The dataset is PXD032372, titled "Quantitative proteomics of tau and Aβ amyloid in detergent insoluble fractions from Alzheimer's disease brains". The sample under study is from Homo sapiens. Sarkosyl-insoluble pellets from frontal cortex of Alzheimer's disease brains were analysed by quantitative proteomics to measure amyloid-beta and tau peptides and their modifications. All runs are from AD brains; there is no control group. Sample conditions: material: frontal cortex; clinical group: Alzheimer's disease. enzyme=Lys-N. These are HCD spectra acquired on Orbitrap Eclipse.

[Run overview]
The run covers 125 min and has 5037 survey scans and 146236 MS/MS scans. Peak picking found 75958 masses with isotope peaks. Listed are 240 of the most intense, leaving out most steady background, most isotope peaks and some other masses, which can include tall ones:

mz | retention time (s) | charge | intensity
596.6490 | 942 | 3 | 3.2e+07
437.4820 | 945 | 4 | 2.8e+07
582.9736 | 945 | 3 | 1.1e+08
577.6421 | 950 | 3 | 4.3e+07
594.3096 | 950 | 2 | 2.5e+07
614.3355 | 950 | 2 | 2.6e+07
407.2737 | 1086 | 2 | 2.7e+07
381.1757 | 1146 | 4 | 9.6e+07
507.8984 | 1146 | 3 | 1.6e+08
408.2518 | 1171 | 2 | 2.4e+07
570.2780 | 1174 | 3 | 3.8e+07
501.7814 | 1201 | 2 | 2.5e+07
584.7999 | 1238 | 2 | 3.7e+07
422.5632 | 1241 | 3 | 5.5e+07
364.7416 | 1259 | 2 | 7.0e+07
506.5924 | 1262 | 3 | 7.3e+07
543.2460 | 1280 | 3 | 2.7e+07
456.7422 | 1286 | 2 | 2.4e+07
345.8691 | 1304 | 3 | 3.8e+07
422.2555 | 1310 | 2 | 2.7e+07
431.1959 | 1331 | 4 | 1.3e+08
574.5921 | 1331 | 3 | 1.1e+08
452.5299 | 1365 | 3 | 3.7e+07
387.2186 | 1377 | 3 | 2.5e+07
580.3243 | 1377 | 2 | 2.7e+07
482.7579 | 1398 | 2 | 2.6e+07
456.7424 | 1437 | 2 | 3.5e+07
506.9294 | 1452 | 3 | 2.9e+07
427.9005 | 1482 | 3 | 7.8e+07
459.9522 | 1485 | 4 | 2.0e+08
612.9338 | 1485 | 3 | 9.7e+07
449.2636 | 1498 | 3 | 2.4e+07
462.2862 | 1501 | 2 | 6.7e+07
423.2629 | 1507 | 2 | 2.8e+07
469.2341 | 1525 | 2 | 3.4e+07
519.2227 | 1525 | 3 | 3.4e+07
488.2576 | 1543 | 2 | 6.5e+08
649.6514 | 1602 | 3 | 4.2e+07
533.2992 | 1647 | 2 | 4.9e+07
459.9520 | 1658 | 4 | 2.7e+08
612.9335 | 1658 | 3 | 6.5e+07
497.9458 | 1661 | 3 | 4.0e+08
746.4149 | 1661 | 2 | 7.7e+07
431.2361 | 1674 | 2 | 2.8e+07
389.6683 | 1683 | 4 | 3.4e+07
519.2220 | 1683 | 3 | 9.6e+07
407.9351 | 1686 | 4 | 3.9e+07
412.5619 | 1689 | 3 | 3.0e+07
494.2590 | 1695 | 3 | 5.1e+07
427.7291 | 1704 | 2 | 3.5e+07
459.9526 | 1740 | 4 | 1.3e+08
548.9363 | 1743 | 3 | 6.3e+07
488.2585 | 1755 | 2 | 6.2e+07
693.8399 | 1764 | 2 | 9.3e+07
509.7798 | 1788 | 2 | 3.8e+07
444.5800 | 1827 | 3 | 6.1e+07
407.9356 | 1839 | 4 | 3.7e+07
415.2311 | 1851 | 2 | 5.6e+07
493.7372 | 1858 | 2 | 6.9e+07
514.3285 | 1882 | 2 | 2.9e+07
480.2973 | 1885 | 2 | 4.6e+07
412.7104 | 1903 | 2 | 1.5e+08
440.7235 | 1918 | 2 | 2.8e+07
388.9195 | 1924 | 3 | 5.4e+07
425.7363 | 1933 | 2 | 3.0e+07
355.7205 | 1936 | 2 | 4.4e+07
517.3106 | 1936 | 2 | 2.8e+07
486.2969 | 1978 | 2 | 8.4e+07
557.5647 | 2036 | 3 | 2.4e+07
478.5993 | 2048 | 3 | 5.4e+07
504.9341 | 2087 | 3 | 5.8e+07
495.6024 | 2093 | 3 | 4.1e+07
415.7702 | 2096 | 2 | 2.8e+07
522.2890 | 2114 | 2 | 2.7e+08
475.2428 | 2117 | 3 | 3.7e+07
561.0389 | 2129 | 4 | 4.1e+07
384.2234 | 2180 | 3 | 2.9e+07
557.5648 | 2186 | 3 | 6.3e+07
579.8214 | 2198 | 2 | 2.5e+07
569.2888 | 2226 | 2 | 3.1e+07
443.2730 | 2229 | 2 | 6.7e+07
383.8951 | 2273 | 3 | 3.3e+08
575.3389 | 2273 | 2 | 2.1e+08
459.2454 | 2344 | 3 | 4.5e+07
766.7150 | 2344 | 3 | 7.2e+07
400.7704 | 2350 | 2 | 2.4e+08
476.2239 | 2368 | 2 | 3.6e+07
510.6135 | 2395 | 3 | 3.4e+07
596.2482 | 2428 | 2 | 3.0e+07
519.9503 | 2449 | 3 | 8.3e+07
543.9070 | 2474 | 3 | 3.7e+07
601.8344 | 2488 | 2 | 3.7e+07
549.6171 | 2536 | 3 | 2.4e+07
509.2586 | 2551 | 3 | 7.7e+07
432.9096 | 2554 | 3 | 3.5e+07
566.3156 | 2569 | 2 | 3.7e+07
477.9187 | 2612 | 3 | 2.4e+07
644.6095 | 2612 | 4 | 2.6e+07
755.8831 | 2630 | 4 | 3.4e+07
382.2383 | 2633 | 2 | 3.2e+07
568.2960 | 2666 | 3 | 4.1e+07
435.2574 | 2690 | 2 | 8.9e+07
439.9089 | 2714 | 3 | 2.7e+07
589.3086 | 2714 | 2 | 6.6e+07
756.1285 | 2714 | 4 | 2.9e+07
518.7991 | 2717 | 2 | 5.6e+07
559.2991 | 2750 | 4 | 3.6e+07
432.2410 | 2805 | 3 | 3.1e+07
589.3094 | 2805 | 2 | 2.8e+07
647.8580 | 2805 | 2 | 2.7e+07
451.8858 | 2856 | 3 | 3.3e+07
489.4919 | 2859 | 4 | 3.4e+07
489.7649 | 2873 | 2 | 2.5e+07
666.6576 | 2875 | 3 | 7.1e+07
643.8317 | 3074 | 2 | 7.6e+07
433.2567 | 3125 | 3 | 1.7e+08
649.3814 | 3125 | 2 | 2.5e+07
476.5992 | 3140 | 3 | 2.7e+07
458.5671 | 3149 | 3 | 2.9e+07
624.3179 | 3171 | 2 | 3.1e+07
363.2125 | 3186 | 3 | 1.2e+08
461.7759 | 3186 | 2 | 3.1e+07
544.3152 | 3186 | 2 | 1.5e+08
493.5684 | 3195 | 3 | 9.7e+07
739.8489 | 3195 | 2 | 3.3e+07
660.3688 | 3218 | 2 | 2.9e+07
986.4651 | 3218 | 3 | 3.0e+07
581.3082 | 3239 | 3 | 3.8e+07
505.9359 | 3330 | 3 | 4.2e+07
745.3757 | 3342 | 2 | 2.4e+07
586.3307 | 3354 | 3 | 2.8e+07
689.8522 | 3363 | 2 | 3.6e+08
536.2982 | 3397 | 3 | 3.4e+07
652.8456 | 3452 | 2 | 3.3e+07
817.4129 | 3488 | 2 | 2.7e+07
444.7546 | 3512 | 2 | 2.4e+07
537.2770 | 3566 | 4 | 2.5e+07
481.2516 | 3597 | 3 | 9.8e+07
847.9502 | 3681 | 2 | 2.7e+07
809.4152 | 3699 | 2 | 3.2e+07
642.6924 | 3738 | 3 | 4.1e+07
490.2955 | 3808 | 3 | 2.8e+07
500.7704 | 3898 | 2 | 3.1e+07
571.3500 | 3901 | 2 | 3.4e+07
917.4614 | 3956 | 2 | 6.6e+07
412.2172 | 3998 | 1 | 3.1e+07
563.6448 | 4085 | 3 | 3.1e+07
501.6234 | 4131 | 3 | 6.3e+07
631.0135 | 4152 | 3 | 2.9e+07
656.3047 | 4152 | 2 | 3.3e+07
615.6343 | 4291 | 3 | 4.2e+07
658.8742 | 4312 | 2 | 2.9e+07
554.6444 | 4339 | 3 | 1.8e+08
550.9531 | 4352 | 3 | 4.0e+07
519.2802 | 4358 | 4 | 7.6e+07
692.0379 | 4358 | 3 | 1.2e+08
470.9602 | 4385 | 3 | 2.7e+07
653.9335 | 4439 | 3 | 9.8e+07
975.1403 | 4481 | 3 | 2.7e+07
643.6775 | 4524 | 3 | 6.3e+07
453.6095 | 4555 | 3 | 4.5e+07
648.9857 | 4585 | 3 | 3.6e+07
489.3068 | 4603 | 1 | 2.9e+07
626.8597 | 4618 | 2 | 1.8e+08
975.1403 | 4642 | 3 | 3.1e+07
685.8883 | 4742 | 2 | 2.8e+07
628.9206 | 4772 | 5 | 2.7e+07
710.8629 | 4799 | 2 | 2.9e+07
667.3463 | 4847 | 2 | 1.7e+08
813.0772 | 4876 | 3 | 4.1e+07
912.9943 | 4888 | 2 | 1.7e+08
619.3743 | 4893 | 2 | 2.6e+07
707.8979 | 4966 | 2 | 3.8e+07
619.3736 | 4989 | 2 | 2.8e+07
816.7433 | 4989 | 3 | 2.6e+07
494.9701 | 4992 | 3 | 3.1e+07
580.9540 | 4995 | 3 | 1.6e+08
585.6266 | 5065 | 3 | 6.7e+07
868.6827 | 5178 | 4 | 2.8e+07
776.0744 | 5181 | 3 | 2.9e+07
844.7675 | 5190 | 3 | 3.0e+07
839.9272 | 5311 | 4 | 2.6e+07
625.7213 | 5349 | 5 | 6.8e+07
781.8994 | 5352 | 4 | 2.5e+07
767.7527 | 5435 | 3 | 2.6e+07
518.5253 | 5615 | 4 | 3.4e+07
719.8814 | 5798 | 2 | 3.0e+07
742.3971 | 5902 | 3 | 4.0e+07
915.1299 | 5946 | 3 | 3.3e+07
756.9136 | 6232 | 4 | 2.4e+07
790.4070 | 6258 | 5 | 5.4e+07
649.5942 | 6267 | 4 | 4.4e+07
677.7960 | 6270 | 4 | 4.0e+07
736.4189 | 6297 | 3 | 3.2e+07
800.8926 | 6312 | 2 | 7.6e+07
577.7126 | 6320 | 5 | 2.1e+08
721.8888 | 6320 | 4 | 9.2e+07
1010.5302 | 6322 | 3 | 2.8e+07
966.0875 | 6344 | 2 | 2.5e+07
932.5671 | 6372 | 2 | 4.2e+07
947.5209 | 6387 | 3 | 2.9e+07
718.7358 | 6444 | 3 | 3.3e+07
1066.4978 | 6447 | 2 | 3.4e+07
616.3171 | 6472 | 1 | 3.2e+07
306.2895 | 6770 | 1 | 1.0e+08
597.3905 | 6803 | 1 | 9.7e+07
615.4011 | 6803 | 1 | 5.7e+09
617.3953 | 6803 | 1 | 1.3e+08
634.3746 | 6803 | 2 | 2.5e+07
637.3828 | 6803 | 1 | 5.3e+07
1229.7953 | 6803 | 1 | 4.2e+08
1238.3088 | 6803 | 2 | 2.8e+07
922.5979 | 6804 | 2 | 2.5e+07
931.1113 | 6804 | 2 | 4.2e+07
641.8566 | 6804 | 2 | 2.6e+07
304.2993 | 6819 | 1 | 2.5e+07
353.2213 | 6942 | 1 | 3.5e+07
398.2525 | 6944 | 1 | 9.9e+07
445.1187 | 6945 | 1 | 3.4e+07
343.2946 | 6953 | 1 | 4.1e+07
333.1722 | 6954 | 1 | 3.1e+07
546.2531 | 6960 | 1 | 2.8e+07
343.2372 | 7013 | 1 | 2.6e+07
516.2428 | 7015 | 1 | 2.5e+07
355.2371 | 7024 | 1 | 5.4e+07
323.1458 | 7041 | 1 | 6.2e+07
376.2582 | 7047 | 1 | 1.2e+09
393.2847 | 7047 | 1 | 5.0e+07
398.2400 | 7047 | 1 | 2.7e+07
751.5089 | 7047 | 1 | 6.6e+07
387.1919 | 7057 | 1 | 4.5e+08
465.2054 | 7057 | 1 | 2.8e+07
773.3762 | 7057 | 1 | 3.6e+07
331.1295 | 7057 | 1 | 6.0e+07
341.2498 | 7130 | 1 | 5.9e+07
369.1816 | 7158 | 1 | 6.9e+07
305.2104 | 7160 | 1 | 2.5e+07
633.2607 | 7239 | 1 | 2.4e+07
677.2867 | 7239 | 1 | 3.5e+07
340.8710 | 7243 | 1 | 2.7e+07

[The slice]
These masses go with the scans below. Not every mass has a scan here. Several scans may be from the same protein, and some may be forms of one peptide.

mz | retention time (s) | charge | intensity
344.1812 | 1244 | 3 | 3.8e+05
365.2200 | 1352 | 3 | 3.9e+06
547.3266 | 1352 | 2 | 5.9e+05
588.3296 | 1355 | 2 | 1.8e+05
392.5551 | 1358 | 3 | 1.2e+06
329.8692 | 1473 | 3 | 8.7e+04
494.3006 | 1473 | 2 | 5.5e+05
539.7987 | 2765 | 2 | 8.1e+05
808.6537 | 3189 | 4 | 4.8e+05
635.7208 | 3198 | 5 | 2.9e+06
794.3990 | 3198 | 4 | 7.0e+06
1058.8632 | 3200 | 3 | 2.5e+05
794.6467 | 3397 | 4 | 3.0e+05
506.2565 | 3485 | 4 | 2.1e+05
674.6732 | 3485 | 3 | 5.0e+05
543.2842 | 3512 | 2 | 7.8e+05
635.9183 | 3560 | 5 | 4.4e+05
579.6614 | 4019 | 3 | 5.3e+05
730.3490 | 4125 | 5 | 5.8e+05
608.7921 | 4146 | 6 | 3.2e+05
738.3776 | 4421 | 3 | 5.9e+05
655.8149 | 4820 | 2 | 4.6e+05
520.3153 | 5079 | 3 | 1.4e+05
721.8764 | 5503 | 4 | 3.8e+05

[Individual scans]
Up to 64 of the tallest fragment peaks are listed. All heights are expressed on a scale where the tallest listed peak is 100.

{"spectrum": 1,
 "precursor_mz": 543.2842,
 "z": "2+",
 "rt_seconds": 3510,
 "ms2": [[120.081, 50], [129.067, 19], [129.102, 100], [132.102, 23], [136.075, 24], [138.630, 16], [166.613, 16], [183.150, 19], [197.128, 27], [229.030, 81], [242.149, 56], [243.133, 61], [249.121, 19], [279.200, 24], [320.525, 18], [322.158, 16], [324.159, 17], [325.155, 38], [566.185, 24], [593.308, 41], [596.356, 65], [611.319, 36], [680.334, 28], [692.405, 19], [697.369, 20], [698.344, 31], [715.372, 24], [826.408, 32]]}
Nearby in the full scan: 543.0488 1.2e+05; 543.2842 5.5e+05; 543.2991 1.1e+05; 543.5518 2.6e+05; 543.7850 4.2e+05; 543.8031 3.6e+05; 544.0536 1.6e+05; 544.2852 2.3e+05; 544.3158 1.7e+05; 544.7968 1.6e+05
Fragment ions:
243.133  y_2-NH3
242.149  y_2-H2O
120.081  imm. F
593.308  b_5-H2O
611.319  b_5
826.408  b_7
698.344  b_6
680.334  b_6-H2O
132.102  y_1
Best candidate: KSFFTSQQL
Probability: 99%
Runners-up: none found
Source protein: Ferrochelatase, mitochondrial (FECH, P22830)

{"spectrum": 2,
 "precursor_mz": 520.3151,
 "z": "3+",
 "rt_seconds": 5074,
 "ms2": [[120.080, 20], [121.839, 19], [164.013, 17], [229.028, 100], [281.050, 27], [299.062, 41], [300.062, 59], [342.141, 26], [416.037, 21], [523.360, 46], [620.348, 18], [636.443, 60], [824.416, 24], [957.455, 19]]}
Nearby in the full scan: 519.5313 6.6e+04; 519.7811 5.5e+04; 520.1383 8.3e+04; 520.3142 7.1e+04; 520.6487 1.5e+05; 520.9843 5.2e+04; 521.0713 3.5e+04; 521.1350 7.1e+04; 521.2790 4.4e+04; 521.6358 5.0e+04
Fragment ions:
636.443  b_6
523.360  b_5
342.141  y_3
824.416  y_8
Best candidate: KALPLIVGAQLIHAD
Probability: 90%
Runners-up: none found
Source protein: Heterochromatin protein 1-binding protein 3 (HP1BP3, Q5SSJ5)

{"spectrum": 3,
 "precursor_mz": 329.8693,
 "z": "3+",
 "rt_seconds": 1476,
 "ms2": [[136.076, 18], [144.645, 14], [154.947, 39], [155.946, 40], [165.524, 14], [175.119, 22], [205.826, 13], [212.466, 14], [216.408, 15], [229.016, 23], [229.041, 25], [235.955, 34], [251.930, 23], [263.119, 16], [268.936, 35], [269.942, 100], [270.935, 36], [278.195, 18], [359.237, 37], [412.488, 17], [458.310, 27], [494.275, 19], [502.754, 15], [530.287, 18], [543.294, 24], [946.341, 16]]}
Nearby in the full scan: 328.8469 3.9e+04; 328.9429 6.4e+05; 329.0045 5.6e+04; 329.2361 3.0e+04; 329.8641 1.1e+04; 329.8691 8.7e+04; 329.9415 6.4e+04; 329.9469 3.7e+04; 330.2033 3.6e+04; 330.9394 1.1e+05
Fragment ions:
359.237  y_3
458.310  y_4
175.119  y_1
530.287  b_6
Best candidate: KSGASVVAIR
Probability: 90%
Runners-up: none found
Source protein: Heterochromatin protein 1-binding protein 3 (HP1BP3, Q5SSJ5)

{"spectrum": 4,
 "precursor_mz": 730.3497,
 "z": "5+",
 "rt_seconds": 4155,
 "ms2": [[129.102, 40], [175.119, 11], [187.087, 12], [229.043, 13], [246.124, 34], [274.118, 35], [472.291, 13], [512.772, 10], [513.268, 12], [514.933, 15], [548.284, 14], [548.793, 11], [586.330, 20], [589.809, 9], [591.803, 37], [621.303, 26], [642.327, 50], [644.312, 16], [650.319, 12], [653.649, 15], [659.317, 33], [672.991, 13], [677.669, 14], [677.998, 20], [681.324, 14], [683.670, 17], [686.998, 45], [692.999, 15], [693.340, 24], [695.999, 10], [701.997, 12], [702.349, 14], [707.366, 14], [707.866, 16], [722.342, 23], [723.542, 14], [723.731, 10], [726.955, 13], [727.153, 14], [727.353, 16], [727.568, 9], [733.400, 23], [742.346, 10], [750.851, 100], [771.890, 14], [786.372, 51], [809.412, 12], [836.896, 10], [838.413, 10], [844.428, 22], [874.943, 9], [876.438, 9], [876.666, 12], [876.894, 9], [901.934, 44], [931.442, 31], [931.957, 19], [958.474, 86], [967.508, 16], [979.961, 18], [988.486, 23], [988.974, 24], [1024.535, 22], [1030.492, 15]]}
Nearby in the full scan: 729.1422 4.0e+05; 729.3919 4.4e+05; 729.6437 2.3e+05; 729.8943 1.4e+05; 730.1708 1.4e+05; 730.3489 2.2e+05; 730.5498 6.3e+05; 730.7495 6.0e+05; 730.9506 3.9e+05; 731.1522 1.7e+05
Fragment ions:
750.851  y_14++
786.372  y_15++
642.327  y_12++
591.803  y_11++
659.317  b_18+++
931.442  b_17++
621.303  b_17+++
722.342  y_13++
988.486  b_18++
733.400  y_6
1024.535  y_9
586.330  b_6
979.961  y_19++
967.508  y_8
707.866  b_13++ iso1
727.353  prec-NH3^5 iso2
1030.492  b_19-NH3++
692.999  b_19+++
514.933  b_14+++
771.890  b_14++
548.284  y_10++
707.366  b_13++
727.153  prec-NH3^5 iso1
726.955  prec-NH3^5
472.291  y_4
175.119  y_1
836.896  y_16++
512.772  y_9++
742.346  y_14-NH3++
Best candidate: KGLTEGLHGFHVHEFGDNTAGC(cam)TSAGPHFNPLSR
Probability: 99%
Runners-up: none found
Source protein: Superoxide dismutase [Cu-Zn] (SOD1, P00441)

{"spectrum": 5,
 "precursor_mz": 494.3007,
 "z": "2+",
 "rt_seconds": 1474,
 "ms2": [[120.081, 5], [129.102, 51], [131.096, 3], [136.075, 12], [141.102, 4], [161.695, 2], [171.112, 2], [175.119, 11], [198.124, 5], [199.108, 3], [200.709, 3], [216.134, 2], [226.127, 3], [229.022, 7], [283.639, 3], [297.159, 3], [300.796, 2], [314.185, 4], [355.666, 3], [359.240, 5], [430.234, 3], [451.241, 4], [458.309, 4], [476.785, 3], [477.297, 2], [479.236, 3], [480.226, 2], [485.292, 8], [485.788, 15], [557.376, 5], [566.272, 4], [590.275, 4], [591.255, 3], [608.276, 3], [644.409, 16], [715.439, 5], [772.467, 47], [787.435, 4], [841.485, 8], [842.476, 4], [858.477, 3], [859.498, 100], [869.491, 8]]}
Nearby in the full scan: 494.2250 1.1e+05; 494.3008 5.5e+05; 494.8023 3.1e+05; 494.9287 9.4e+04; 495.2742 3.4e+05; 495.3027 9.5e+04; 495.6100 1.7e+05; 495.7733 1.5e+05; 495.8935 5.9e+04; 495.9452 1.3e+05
The same neutral mass as scan 3, at another charge and at about the same time. Recurring here: that scan's y_1, y_3 and y_4.
Fragment ions:
859.498  y_9
772.467  y_8
644.409  y_6
485.788  prec-NH3++
175.119  y_1
485.292  prec-H2O++
841.485  y_9-H2O
557.376  y_5
359.240  y_3
198.124  b_2-H2O
715.439  y_7
842.476  y_9-NH3
458.309  y_4
199.108  b_2-NH3
216.134  b_2
171.112  int VA
Best candidate: KSGASVVAIR
Probability: 99%
Runners-up: none found
Source protein: Heterochromatin protein 1-binding protein 3 (HP1BP3, Q5SSJ5)

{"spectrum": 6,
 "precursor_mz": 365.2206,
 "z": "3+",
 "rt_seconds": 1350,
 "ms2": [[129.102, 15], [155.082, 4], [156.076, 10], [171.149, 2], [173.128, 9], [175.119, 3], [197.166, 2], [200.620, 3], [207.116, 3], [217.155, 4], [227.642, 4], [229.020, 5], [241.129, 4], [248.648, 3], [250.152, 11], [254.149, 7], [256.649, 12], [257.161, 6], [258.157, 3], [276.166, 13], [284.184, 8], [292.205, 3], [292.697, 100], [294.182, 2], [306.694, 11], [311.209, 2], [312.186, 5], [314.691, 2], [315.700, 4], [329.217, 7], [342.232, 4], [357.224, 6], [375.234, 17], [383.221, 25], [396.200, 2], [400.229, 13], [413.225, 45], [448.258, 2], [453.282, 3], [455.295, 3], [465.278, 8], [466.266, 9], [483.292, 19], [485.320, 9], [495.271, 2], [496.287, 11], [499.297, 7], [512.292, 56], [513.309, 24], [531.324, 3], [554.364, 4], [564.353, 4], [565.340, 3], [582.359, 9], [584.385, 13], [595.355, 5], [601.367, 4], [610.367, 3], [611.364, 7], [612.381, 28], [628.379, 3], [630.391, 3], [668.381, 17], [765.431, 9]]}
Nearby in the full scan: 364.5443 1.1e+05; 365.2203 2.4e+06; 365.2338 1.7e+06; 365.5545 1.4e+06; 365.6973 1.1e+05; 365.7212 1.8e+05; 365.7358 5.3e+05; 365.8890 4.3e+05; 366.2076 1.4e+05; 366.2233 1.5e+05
Fragment ions:
512.292  y_4
413.225  y_3
383.221  y_7++
483.292  b_5
668.381  y_6
256.649  y_4++
156.076  y_1
466.266  b_5-NH3
765.431  y_7
582.359  b_6
465.278  b_5-H2O
254.149  int PGV
329.217  b_3
611.364  y_5
357.224  int VTR
564.353  b_6-H2O
554.364  a_6
610.367  int PGVVTR
207.116  y_3++
455.295  a_5
495.271  y_4-NH3
311.209  b_3-H2O
396.200  y_3-NH3
Best candidate: KSLPGVVTRH
Probability: 99%
Runners-up: none found
Source protein: Isocitrate dehydrogenase [NAD] subunit gamma, mitochondrial (IDH3G, P51553)

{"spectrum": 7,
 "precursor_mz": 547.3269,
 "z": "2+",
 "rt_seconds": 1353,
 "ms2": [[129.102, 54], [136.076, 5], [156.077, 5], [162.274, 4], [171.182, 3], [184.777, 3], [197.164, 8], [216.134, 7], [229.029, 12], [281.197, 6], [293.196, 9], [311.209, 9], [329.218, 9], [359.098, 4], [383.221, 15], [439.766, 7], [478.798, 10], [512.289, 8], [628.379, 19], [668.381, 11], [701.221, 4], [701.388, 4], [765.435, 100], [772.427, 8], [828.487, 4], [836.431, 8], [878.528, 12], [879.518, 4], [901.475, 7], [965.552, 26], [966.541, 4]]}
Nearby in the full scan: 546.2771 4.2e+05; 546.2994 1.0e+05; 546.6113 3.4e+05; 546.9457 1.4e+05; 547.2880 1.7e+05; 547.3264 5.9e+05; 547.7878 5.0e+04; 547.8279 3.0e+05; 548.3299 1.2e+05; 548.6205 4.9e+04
Same neutral mass as scan 6, in a different charge state and at about the same time. Recurring here: scan 6's b_3, y_1, y_4, y_6, y_7 and y_7++.
Fragment ions:
765.435  y_7
965.552  y_9
383.221  y_7++
878.528  y_8
668.381  y_6
311.209  b_3-H2O
329.218  b_3
512.289  y_4
439.766  y_8++
216.134  b_2
156.077  y_1
Best candidate: KSLPGVVTRH
Probability: 99%
Runners-up: none found
Source protein: Isocitrate dehydrogenase [NAD] subunit gamma, mitochondrial (IDH3G, P51553)

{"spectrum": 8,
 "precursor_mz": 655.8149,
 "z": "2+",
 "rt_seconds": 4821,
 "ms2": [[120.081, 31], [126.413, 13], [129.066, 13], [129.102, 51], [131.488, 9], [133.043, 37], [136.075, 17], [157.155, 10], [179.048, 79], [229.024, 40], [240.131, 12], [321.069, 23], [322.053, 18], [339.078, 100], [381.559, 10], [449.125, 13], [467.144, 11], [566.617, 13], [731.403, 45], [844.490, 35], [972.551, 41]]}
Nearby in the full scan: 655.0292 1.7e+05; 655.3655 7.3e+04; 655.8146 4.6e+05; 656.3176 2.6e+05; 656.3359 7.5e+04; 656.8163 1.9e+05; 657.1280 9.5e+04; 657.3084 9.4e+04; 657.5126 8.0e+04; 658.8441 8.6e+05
Fragment ions:
339.078  y_2
179.048  y_1
731.403  b_7
972.551  b_9
133.043  imm. C(cam)
844.490  b_8
120.081  imm. F
321.069  y_2-H2O
449.125  y_3-H2O
Best candidate: KLGDGLFLQC(cam)C(cam)
Probability: 90%
Runners-up: none found
Source protein: Isocitrate dehydrogenase [NAD] subunit gamma, mitochondrial (IDH3G, P51553) (or a close relative)

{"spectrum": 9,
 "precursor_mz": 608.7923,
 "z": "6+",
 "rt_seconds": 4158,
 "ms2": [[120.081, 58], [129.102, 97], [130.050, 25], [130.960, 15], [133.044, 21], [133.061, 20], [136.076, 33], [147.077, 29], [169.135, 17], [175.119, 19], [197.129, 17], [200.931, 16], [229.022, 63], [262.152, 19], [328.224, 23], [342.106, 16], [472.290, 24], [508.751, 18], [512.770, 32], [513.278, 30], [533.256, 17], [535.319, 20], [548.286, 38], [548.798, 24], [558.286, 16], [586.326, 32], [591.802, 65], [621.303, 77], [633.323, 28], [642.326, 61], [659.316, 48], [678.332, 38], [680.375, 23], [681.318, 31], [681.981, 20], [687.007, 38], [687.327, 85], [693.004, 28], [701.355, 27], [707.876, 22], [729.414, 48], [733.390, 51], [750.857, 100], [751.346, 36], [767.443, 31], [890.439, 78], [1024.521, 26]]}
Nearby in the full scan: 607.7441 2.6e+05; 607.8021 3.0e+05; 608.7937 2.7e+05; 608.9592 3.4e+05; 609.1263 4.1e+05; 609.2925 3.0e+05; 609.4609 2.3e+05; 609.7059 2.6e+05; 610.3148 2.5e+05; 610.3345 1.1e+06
The same neutral mass as scan 4, in a different charge state and at about the same time. Recurring here: that scan's y_4, y_6, y_9, y_9++, y_10++, y_11++, y_12++ and y_14++.
Fragment ions:
750.857  y_14++
621.303  b_17+++
591.802  y_11++
642.326  y_12++
120.081  imm. F
733.390  y_6
659.316  b_18+++
548.286  y_10++
512.770  y_9++
586.326  b_6
633.323  y_12-H2O++
693.004  b_19+++
1024.521  y_9
472.290  y_4
133.044  imm. C(cam)
262.152  y_2
175.119  y_1
Best candidate: KGLTEGLHGFHVHEFGDNTAGC(cam)TSAGPHFNPLSR
Probability: 90%
Runners-up: none found
Source protein: Superoxide dismutase [Cu-Zn] (SOD1, P00441)

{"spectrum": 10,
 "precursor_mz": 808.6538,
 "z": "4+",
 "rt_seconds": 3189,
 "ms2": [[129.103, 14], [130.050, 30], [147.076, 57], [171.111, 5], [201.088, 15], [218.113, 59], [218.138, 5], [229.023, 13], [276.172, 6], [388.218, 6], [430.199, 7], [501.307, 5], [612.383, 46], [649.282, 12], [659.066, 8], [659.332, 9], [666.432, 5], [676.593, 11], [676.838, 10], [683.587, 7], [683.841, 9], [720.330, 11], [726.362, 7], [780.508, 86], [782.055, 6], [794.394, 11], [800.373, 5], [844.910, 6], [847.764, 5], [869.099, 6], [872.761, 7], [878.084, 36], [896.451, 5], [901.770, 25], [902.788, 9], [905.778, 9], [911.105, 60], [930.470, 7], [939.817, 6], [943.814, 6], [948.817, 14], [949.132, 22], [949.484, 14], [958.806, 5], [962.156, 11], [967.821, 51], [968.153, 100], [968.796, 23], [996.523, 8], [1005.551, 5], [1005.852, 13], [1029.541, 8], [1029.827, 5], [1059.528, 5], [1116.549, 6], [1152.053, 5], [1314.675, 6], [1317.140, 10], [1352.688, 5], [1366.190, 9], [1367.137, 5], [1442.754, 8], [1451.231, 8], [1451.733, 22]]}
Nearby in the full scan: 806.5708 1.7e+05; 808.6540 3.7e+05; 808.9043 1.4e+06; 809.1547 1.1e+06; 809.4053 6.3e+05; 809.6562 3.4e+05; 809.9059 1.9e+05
Fragment ions:
968.153  b_29+++ iso1
911.105  b_27+++
218.113  y_2
147.076  y_1
967.821  b_29+++
878.084  b_26+++
130.050  y_1-NH3
1451.733  b_29++ iso1
201.088  y_2-NH3
948.817  b_28+++
794.394  b_15++
1451.231  b_29++
430.199  b_4
388.218  y_4
782.055  b_23+++
844.910  b_16++
501.307  y_5
Best candidate: KADDLGKGGNEESTK(cam)TGNAGSRLAC(cam)GVIGIAQ
Probability: 10%
Runners-up: KADDLGK(cam)GGNEESTKTGNAGSRLAC(cam)GVIGIAQ, probability 10%; KADDLGKGGNEE(cam)STKTGNAGSRLAC(cam)GVIGIAQ, probability 5%; KADDLGKGGNE(cam)ESTKTGNAGSRLAC(cam)GVIGIAQ, probability 5%
Source protein: Superoxide dismutase [Cu-Zn] (SOD1, P00441), if the peptide is right

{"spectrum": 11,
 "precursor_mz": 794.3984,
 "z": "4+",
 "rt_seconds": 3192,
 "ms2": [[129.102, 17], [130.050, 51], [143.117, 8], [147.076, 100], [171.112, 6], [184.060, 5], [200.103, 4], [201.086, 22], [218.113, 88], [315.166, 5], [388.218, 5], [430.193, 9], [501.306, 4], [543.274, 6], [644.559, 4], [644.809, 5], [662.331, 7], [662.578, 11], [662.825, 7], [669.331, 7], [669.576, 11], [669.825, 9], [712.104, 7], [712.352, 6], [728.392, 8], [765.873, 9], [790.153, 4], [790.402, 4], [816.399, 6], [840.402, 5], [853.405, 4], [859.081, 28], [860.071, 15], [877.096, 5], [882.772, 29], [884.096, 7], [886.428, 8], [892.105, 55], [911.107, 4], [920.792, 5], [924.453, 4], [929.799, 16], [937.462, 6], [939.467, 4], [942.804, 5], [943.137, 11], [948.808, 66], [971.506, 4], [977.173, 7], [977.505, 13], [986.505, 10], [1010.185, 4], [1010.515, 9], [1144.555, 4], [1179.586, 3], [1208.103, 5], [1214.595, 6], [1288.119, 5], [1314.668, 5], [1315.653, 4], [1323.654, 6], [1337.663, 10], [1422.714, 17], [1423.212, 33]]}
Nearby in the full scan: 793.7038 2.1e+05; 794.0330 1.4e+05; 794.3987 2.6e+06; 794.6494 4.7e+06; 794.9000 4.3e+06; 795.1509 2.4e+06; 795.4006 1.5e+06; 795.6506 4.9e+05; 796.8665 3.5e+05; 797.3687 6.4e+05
Fragment ions:
147.076  y_1
218.113  y_2
948.808  b_29+++
892.105  b_27+++
130.050  y_1-NH3
1423.212  b_29++ iso1
859.081  b_26+++
201.086  y_2-NH3
1422.714  b_29++
929.799  b_28+++
986.505  b_30+++
1337.663  b_27++
1010.515  b_31+++ iso1
765.873  b_15++
430.193  b_4
143.117  int LG-CO
728.392  b_7
816.399  b_16++
937.462  b_19++
171.112  int LG
543.274  b_5
1288.119  b_26++
388.218  y_4
315.166  b_3
200.103  y_2-H2O
939.467  b_10-NH3
1010.185  b_31+++
790.402  prec-NH3++++ iso1
501.306  y_5
790.153  prec-NH3++++
1179.586  b_24++
Best candidate: KADDLGKGGNEESTKTGNAGSRLAC(cam)GVIGIAQ
Probability: 90%
Runners-up: none found
Source protein: Superoxide dismutase [Cu-Zn] (SOD1, P00441)

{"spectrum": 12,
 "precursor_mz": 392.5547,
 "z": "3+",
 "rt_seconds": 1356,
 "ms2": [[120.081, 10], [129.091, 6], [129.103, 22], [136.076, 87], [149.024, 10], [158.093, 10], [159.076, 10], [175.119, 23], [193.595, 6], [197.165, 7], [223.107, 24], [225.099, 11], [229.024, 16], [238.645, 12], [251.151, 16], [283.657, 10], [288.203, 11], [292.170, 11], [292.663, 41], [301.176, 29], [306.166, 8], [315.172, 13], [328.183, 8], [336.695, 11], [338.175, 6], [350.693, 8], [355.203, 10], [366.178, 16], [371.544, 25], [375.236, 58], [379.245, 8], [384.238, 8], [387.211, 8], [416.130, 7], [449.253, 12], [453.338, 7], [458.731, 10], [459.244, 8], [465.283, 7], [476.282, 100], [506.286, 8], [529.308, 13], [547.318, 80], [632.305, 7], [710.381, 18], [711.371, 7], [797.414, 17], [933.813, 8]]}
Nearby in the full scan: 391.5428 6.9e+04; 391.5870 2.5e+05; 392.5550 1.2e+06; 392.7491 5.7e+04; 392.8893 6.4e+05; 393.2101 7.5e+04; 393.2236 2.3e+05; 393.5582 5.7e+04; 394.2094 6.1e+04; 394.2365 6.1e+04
Fragment ions:
476.282  y_4
136.076  imm. Y
547.318  y_5
375.236  y_3
175.119  y_1
710.381  y_6
797.414  y_7
251.151  int LH
529.308  y_5-H2O
315.172  b_5++
449.253  b_4-NH3
238.645  y_4++
225.099  int HS
288.203  y_2
458.731  y_8-H2O++
158.093  y_1-NH3
379.245  b_3
306.166  b_5-H2O++
350.693  b_6++
Best candidate: KLHSYATSIR
Probability: 99%
Runners-up: none found
Source protein: Isocitrate dehydrogenase [NAD] subunit gamma, mitochondrial (IDH3G, P51553)

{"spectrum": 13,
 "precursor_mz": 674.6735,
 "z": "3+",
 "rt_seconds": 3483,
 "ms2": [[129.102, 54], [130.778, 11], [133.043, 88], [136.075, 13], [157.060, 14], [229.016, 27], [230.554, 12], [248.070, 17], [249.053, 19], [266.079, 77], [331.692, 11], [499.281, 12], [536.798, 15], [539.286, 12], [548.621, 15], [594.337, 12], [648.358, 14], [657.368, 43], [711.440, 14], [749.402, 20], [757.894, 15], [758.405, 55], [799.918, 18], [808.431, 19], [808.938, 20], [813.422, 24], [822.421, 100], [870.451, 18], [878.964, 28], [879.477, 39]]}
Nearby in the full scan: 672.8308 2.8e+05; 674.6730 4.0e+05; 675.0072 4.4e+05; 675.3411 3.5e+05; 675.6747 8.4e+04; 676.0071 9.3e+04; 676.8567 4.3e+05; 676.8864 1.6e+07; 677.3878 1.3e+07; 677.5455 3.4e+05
Fragment ions:
822.421  b_15++
133.043  imm. C(cam)
266.079  y_2
657.368  b_12++
878.964  b_16++
813.422  b_15-H2O++
749.402  b_14-NH3++
870.451  b_16-NH3++
248.070  y_2-H2O
536.798  b_10++
757.894  b_14++
648.358  b_12-H2O++
711.440  b_7
499.281  b_5
Best candidate: KALADLVHSHIQSNELC(cam)S
Probability: 90%
Runners-up: none found
Source protein: Ferrochelatase, mitochondrial (FECH, P22830)

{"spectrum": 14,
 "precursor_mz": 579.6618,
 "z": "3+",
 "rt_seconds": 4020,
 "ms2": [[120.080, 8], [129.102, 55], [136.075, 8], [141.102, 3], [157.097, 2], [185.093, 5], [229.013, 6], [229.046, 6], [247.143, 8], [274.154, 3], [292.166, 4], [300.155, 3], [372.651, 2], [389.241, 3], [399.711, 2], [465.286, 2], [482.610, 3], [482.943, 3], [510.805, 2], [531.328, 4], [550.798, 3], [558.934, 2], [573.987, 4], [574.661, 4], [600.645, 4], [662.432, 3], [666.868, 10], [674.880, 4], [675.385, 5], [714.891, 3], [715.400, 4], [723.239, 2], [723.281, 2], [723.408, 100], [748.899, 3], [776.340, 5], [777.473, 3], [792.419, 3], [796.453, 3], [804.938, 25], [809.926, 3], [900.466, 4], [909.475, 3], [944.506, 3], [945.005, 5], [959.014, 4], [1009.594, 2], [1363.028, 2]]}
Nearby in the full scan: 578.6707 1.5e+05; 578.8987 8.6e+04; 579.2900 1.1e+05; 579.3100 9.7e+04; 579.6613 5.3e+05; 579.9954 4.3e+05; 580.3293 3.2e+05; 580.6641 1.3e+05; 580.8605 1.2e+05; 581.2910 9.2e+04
Fragment ions:
723.408  y_12++
804.938  y_13++
136.075  imm. Y
675.385  y_11++ iso1
185.093  int PS
674.880  y_11++
292.166  b_2
573.987  prec-NH3+++
777.473  y_6
714.891  y_12-NH3++
389.241  y_6++
274.154  b_2-H2O
482.943  y_12+++ iso1
482.610  y_12+++
157.097  int PS-CO
Best candidate: KYPSLELERRGYLL
Probability: 90%
Runners-up: none found
Source protein: Heterochromatin protein 1-binding protein 3 (HP1BP3, Q5SSJ5)

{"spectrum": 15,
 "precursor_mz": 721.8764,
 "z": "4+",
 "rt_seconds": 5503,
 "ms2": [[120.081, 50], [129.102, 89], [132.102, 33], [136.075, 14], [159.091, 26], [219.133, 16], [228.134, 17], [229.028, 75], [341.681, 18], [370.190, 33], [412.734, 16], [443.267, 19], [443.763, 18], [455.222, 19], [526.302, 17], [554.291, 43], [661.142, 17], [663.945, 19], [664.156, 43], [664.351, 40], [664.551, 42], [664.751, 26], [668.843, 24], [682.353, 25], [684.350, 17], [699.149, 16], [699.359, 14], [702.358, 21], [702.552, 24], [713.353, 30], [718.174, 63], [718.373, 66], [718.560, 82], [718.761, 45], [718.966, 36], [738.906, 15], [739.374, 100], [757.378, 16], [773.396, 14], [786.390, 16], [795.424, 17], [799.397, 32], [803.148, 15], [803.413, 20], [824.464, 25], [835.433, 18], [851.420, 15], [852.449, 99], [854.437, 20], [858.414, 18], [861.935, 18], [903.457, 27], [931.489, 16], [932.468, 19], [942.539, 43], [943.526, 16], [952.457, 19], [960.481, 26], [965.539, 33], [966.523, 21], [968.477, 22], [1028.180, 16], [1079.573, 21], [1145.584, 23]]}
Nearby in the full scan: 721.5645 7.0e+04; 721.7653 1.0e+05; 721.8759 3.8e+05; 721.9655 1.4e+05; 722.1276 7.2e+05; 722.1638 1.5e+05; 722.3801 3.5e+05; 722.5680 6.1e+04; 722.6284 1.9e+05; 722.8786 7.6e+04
Fragment ions:
739.374  b_8
852.449  b_9
120.081  imm. F
942.539  y_9
554.291  b_6
664.351  b_7-H2O
370.190  b_8++
965.539  b_10
132.102  y_1
903.457  y_16++
960.481  y_17++
159.091  imm. W
682.353  b_7
824.464  a_9
1079.573  b_11
455.222  b_5
443.267  y_8++
861.935  b_16-H2O++
341.681  b_7++
835.433  b_9-NH3
526.302  a_6
219.133  y_2
Best candidate: KGDGPVQGIINFEQKESN(deam)GPVKVWGSI
Probability: 85%
Runners-up: KGDGPVQGIINFEQ(deam)KESNGPVKVWGSI, probability 5%
Source protein: Superoxide dismutase [Cu-Zn] (SOD1, P00441)

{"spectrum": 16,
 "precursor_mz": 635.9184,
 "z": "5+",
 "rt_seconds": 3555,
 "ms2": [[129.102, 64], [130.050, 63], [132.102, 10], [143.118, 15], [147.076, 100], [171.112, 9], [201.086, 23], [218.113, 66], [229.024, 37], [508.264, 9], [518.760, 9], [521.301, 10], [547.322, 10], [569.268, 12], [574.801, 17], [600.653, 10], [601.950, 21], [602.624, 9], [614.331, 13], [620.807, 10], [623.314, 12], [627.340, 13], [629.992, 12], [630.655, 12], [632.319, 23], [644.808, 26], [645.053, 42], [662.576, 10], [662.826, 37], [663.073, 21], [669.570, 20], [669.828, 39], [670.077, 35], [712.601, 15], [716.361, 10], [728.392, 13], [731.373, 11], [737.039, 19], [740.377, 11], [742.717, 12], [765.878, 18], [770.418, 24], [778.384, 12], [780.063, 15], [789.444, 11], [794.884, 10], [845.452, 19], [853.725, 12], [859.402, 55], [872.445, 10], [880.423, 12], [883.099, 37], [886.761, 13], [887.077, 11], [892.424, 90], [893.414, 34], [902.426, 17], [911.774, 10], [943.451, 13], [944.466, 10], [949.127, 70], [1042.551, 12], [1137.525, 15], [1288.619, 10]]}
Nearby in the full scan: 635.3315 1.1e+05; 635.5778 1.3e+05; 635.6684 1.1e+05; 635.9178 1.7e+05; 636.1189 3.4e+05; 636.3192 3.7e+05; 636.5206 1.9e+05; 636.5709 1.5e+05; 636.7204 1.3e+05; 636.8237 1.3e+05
Relative to scan 11, the neutral mass is about 0.99 Da heavier. Recurring here: scan 11's b_7, b_15++, y_1 and y_2. Shifted by that mass, divided by the ion's charge: that scan's b_26+++ to 859.402, b_27+++ to 892.424, b_29+++ to 949.127.
Fragment ions:
147.076  y_1
892.424  b_27+++
949.127  b_29+++
218.113  y_2
130.050  y_1-NH3
859.402  b_26+++
893.414  b_18-H2O++
201.086  y_2-NH3
632.319  prec-H2O^5
601.950  b_18+++
765.878  b_15++
902.426  b_18++
143.118  int LG-CO
728.392  b_7
614.331  y_12-NH3++
171.112  int LG
Best candidate: KADDLGKGGNEESTKTGN(deam)AGSRLAC(cam)GVIGIAQ
Probability: 50%
Runners-up: KADDLGKGGN(deam)EESTKTGNAGSRLAC(cam)GVIGIAQ, probability 25%
Source protein: Superoxide dismutase [Cu-Zn] (SOD1, P00441), if the peptide is right

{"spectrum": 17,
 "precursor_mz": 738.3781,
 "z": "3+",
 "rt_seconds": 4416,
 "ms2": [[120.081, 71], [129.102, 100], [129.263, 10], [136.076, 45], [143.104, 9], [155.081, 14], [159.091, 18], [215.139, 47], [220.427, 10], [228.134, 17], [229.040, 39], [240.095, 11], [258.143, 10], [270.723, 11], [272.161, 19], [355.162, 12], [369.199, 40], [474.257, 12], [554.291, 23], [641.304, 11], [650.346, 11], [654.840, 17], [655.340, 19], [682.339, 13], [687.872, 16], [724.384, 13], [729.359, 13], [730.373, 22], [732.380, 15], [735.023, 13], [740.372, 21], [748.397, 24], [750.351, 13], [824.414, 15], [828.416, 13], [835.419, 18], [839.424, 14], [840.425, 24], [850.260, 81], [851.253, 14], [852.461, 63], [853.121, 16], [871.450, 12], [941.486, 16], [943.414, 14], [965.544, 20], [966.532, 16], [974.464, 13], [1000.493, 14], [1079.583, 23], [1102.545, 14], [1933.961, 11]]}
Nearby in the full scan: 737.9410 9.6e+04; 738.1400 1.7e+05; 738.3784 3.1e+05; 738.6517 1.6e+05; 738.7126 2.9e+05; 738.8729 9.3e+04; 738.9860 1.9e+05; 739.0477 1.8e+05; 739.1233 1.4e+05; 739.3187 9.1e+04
Relative to scan 15, this peptide measures about 671.36 Da lighter. Recurring here: that scan's b_6, b_9, b_10 and b_11.
Fragment ions:
120.081  imm. F
852.461  b_9
215.139  y_2
840.425  y_8-H2O
554.291  b_6
1079.583  b_11
730.373  y_7
965.544  b_10
272.161  y_3
835.419  b_9-NH3
732.380  prec-H2O+++
729.359  y_13-NH3++
871.450  y_16-NH3++
Best candidate: KGDGPVQGIINFEQKESNGPV
Probability: 90%
Runners-up: none found
Source protein: Superoxide dismutase [Cu-Zn] (SOD1, P00441)

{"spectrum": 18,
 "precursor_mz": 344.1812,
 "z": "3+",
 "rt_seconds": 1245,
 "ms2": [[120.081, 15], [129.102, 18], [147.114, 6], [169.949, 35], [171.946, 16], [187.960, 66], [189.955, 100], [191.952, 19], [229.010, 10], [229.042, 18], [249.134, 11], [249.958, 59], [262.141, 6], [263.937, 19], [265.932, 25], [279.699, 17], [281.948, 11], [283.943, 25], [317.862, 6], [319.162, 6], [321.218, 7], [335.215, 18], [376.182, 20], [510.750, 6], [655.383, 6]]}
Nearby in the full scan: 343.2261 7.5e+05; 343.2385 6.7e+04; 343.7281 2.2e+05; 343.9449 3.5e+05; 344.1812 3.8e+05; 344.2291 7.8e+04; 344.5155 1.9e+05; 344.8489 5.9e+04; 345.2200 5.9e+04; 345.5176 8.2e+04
Fragment ions:
376.182  y_4
129.102  y_1-H2O
120.081  imm. F
249.134  b_2-NH3
319.162  y_3
262.141  y_2
147.114  y_1
Best candidate: KHFELGGDK
Probability: 90%
Runners-up: none found
Source protein: Large ribosomal subunit protein eL42 (RPL36A, P83881) (or a close relative)

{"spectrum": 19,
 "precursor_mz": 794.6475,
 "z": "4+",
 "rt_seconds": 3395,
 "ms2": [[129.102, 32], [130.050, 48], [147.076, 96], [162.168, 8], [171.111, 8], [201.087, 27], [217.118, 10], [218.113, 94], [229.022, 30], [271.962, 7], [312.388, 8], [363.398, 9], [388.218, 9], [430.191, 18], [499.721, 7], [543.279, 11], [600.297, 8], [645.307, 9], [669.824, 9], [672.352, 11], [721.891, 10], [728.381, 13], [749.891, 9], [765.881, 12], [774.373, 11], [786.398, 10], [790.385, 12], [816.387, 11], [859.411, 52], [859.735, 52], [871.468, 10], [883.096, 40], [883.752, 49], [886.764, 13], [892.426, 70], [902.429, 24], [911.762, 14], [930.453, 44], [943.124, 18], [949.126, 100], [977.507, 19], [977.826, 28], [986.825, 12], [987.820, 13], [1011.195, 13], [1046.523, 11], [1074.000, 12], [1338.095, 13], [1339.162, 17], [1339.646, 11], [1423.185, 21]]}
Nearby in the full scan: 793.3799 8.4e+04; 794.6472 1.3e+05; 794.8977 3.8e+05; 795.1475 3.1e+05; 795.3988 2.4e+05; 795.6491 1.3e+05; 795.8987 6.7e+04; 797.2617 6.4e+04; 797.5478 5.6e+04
Compared with scan 11, this peptide measures about 1.00 Da heavier. Recurring here: scan 11's b_4, b_5, b_7, b_15++, b_16++, y_1, y_2 and y_4. Shifted by that mass, divided by the ion's charge: scan 11's b_26+++ to 859.411, b_27+++ to 892.426, b_29++ to 1423.185, b_29+++ to 949.126, b_30+++ to 986.825.
Fragment ions:
949.126  b_29+++
147.076  y_1
218.113  y_2
892.426  b_27+++
859.411  b_26+++
130.050  y_1-NH3
201.087  y_2-NH3
902.429  b_18++
1423.185  b_29++
430.191  b_4
728.381  b_7
765.881  b_15++
790.385  prec-NH3++++
986.825  b_30+++
816.387  b_16++
543.279  b_5
388.218  y_4
600.297  b_6
171.111  int LG
Best candidate: KADDLGKGGNEESTKTGN(deam)AGSRLAC(cam)GVIGIAQ
Probability: 55%
Runners-up: KADDLGKGGN(deam)EESTKTGNAGSRLAC(cam)GVIGIAQ, probability 20%
Source protein: Superoxide dismutase [Cu-Zn] (SOD1, P00441), if the peptide is right

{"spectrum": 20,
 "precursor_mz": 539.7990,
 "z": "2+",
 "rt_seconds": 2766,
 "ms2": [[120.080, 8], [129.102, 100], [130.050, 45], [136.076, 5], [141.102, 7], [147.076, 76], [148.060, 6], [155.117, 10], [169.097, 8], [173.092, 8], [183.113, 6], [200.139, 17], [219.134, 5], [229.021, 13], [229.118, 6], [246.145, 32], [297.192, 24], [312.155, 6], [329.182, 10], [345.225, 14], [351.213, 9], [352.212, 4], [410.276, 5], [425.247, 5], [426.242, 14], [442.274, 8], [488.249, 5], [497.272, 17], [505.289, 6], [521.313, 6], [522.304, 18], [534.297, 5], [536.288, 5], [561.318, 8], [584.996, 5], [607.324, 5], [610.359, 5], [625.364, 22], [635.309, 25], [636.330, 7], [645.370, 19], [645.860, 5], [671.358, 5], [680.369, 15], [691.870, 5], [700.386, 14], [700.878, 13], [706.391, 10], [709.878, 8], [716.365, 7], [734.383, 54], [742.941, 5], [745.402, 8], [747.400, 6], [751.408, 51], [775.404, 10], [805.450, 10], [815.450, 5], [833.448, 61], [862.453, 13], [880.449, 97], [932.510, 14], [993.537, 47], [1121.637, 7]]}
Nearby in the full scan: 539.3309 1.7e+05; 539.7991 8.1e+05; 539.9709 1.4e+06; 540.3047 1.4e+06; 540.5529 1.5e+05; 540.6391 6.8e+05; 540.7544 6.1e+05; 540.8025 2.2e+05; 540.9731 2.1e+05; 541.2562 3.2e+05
Fragment ions:
147.076  y_1
833.448  b_9
734.383  b_8
130.050  y_1-NH3
246.145  y_2
635.309  b_7
932.510  b_10
706.391  a_8
805.450  a_9
120.080  imm. F
169.097  b_2-NH3
716.365  b_8-H2O
229.118  y_2-NH3
488.249  b_6
815.450  b_9-H2O
Best candidate: KGASGSFVVVQ
Probability: 99%
Runners-up: none found
Source protein: Heterochromatin protein 1-binding protein 3 (HP1BP3, Q5SSJ5)
Another precursor seems to contribute: KAEPAKIEAFRASLS, charge 3, m/z 539.97; its peaks: b_2 200.139, y_2 219.134, b_3 329.182, b_5 497.272, b_6 625.364, y_6 680.369, y_7 751.408, y_8 880.449, y_9 993.537

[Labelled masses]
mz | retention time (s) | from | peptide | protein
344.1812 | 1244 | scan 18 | KHFELGGDK | RPL36A (or a close relative)
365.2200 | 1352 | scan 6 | KSLPGVVTRH | IDH3G
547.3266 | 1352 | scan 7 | KSLPGVVTRH | IDH3G
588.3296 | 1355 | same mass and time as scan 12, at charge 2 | KLHSYATSIR | IDH3G
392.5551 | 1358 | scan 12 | KLHSYATSIR | IDH3G
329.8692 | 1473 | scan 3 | KSGASVVAIR | HP1BP3
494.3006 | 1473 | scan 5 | KSGASVVAIR | HP1BP3
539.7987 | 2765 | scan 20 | KGASGSFVVVQ | HP1BP3
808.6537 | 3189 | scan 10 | KADDLGKGGNEESTK(cam)TGNAGSRLAC(cam)GVIGIAQ (only a guess) | SOD1, if the peptide is right
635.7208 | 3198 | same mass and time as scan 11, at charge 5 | KADDLGKGGNEESTKTGNAGSRLAC(cam)GVIGIAQ | SOD1
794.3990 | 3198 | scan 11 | KADDLGKGGNEESTKTGNAGSRLAC(cam)GVIGIAQ | SOD1
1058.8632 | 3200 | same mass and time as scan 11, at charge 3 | KADDLGKGGNEESTKTGNAGSRLAC(cam)GVIGIAQ | SOD1
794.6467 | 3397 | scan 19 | KADDLGKGGNEESTKTGN(deam)AGSRLAC(cam)GVIGIAQ (uncertain) | SOD1, if the peptide is right
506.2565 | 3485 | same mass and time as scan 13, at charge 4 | KALADLVHSHIQSNELC(cam)S | FECH
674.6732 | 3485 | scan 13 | KALADLVHSHIQSNELC(cam)S | FECH
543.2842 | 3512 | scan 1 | KSFFTSQQL | FECH
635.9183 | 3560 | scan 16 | KADDLGKGGNEESTKTGN(deam)AGSRLAC(cam)GVIGIAQ (uncertain) | SOD1, if the peptide is right
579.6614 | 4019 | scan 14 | KYPSLELERRGYLL | HP1BP3
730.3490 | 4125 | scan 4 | KGLTEGLHGFHVHEFGDNTAGC(cam)TSAGPHFNPLSR | SOD1
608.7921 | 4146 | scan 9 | KGLTEGLHGFHVHEFGDNTAGC(cam)TSAGPHFNPLSR | SOD1
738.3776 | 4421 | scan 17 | KGDGPVQGIINFEQKESNGPV | SOD1
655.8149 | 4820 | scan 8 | KLGDGLFLQC(cam)C(cam) | IDH3G (or a close relative)
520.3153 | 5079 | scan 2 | KALPLIVGAQLIHAD | HP1BP3
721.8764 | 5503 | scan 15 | KGDGPVQGIINFEQKESN(deam)GPVKVWGSI (site uncertain) | SOD1

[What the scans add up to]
- Scans 1 and 13: 2 peptides of Ferrochelatase, mitochondrial (FECH, P22830). These scans cover residues 379-396 and 415-423 of its 423 residues.
- Scans 2, 3, 5, 14 and 20: 4 peptides of Heterochromatin protein 1-binding protein 3 (HP1BP3, Q5SSJ5). These scans cover residues 14-28, 175-184, 190-203 and 222-232 of its 553 residues.
- Scans 4, 9, 11, 15 and 17: 4 peptides of Superoxide dismutase [Cu-Zn] (SOD1, P00441). These scans cover residues 10-70 and 123-154 of its 154 residues. Scans 10, 16 and 19 may belong here too.
- Scans 6, 7, 8 and 12: 3 peptides of Isocitrate dehydrogenase [NAD] subunit gamma, mitochondrial (IDH3G, P51553). These scans cover residues 149-158, 226-236 and 340-349 of its 393 residues. 1 of the peptides could also come from a close relative.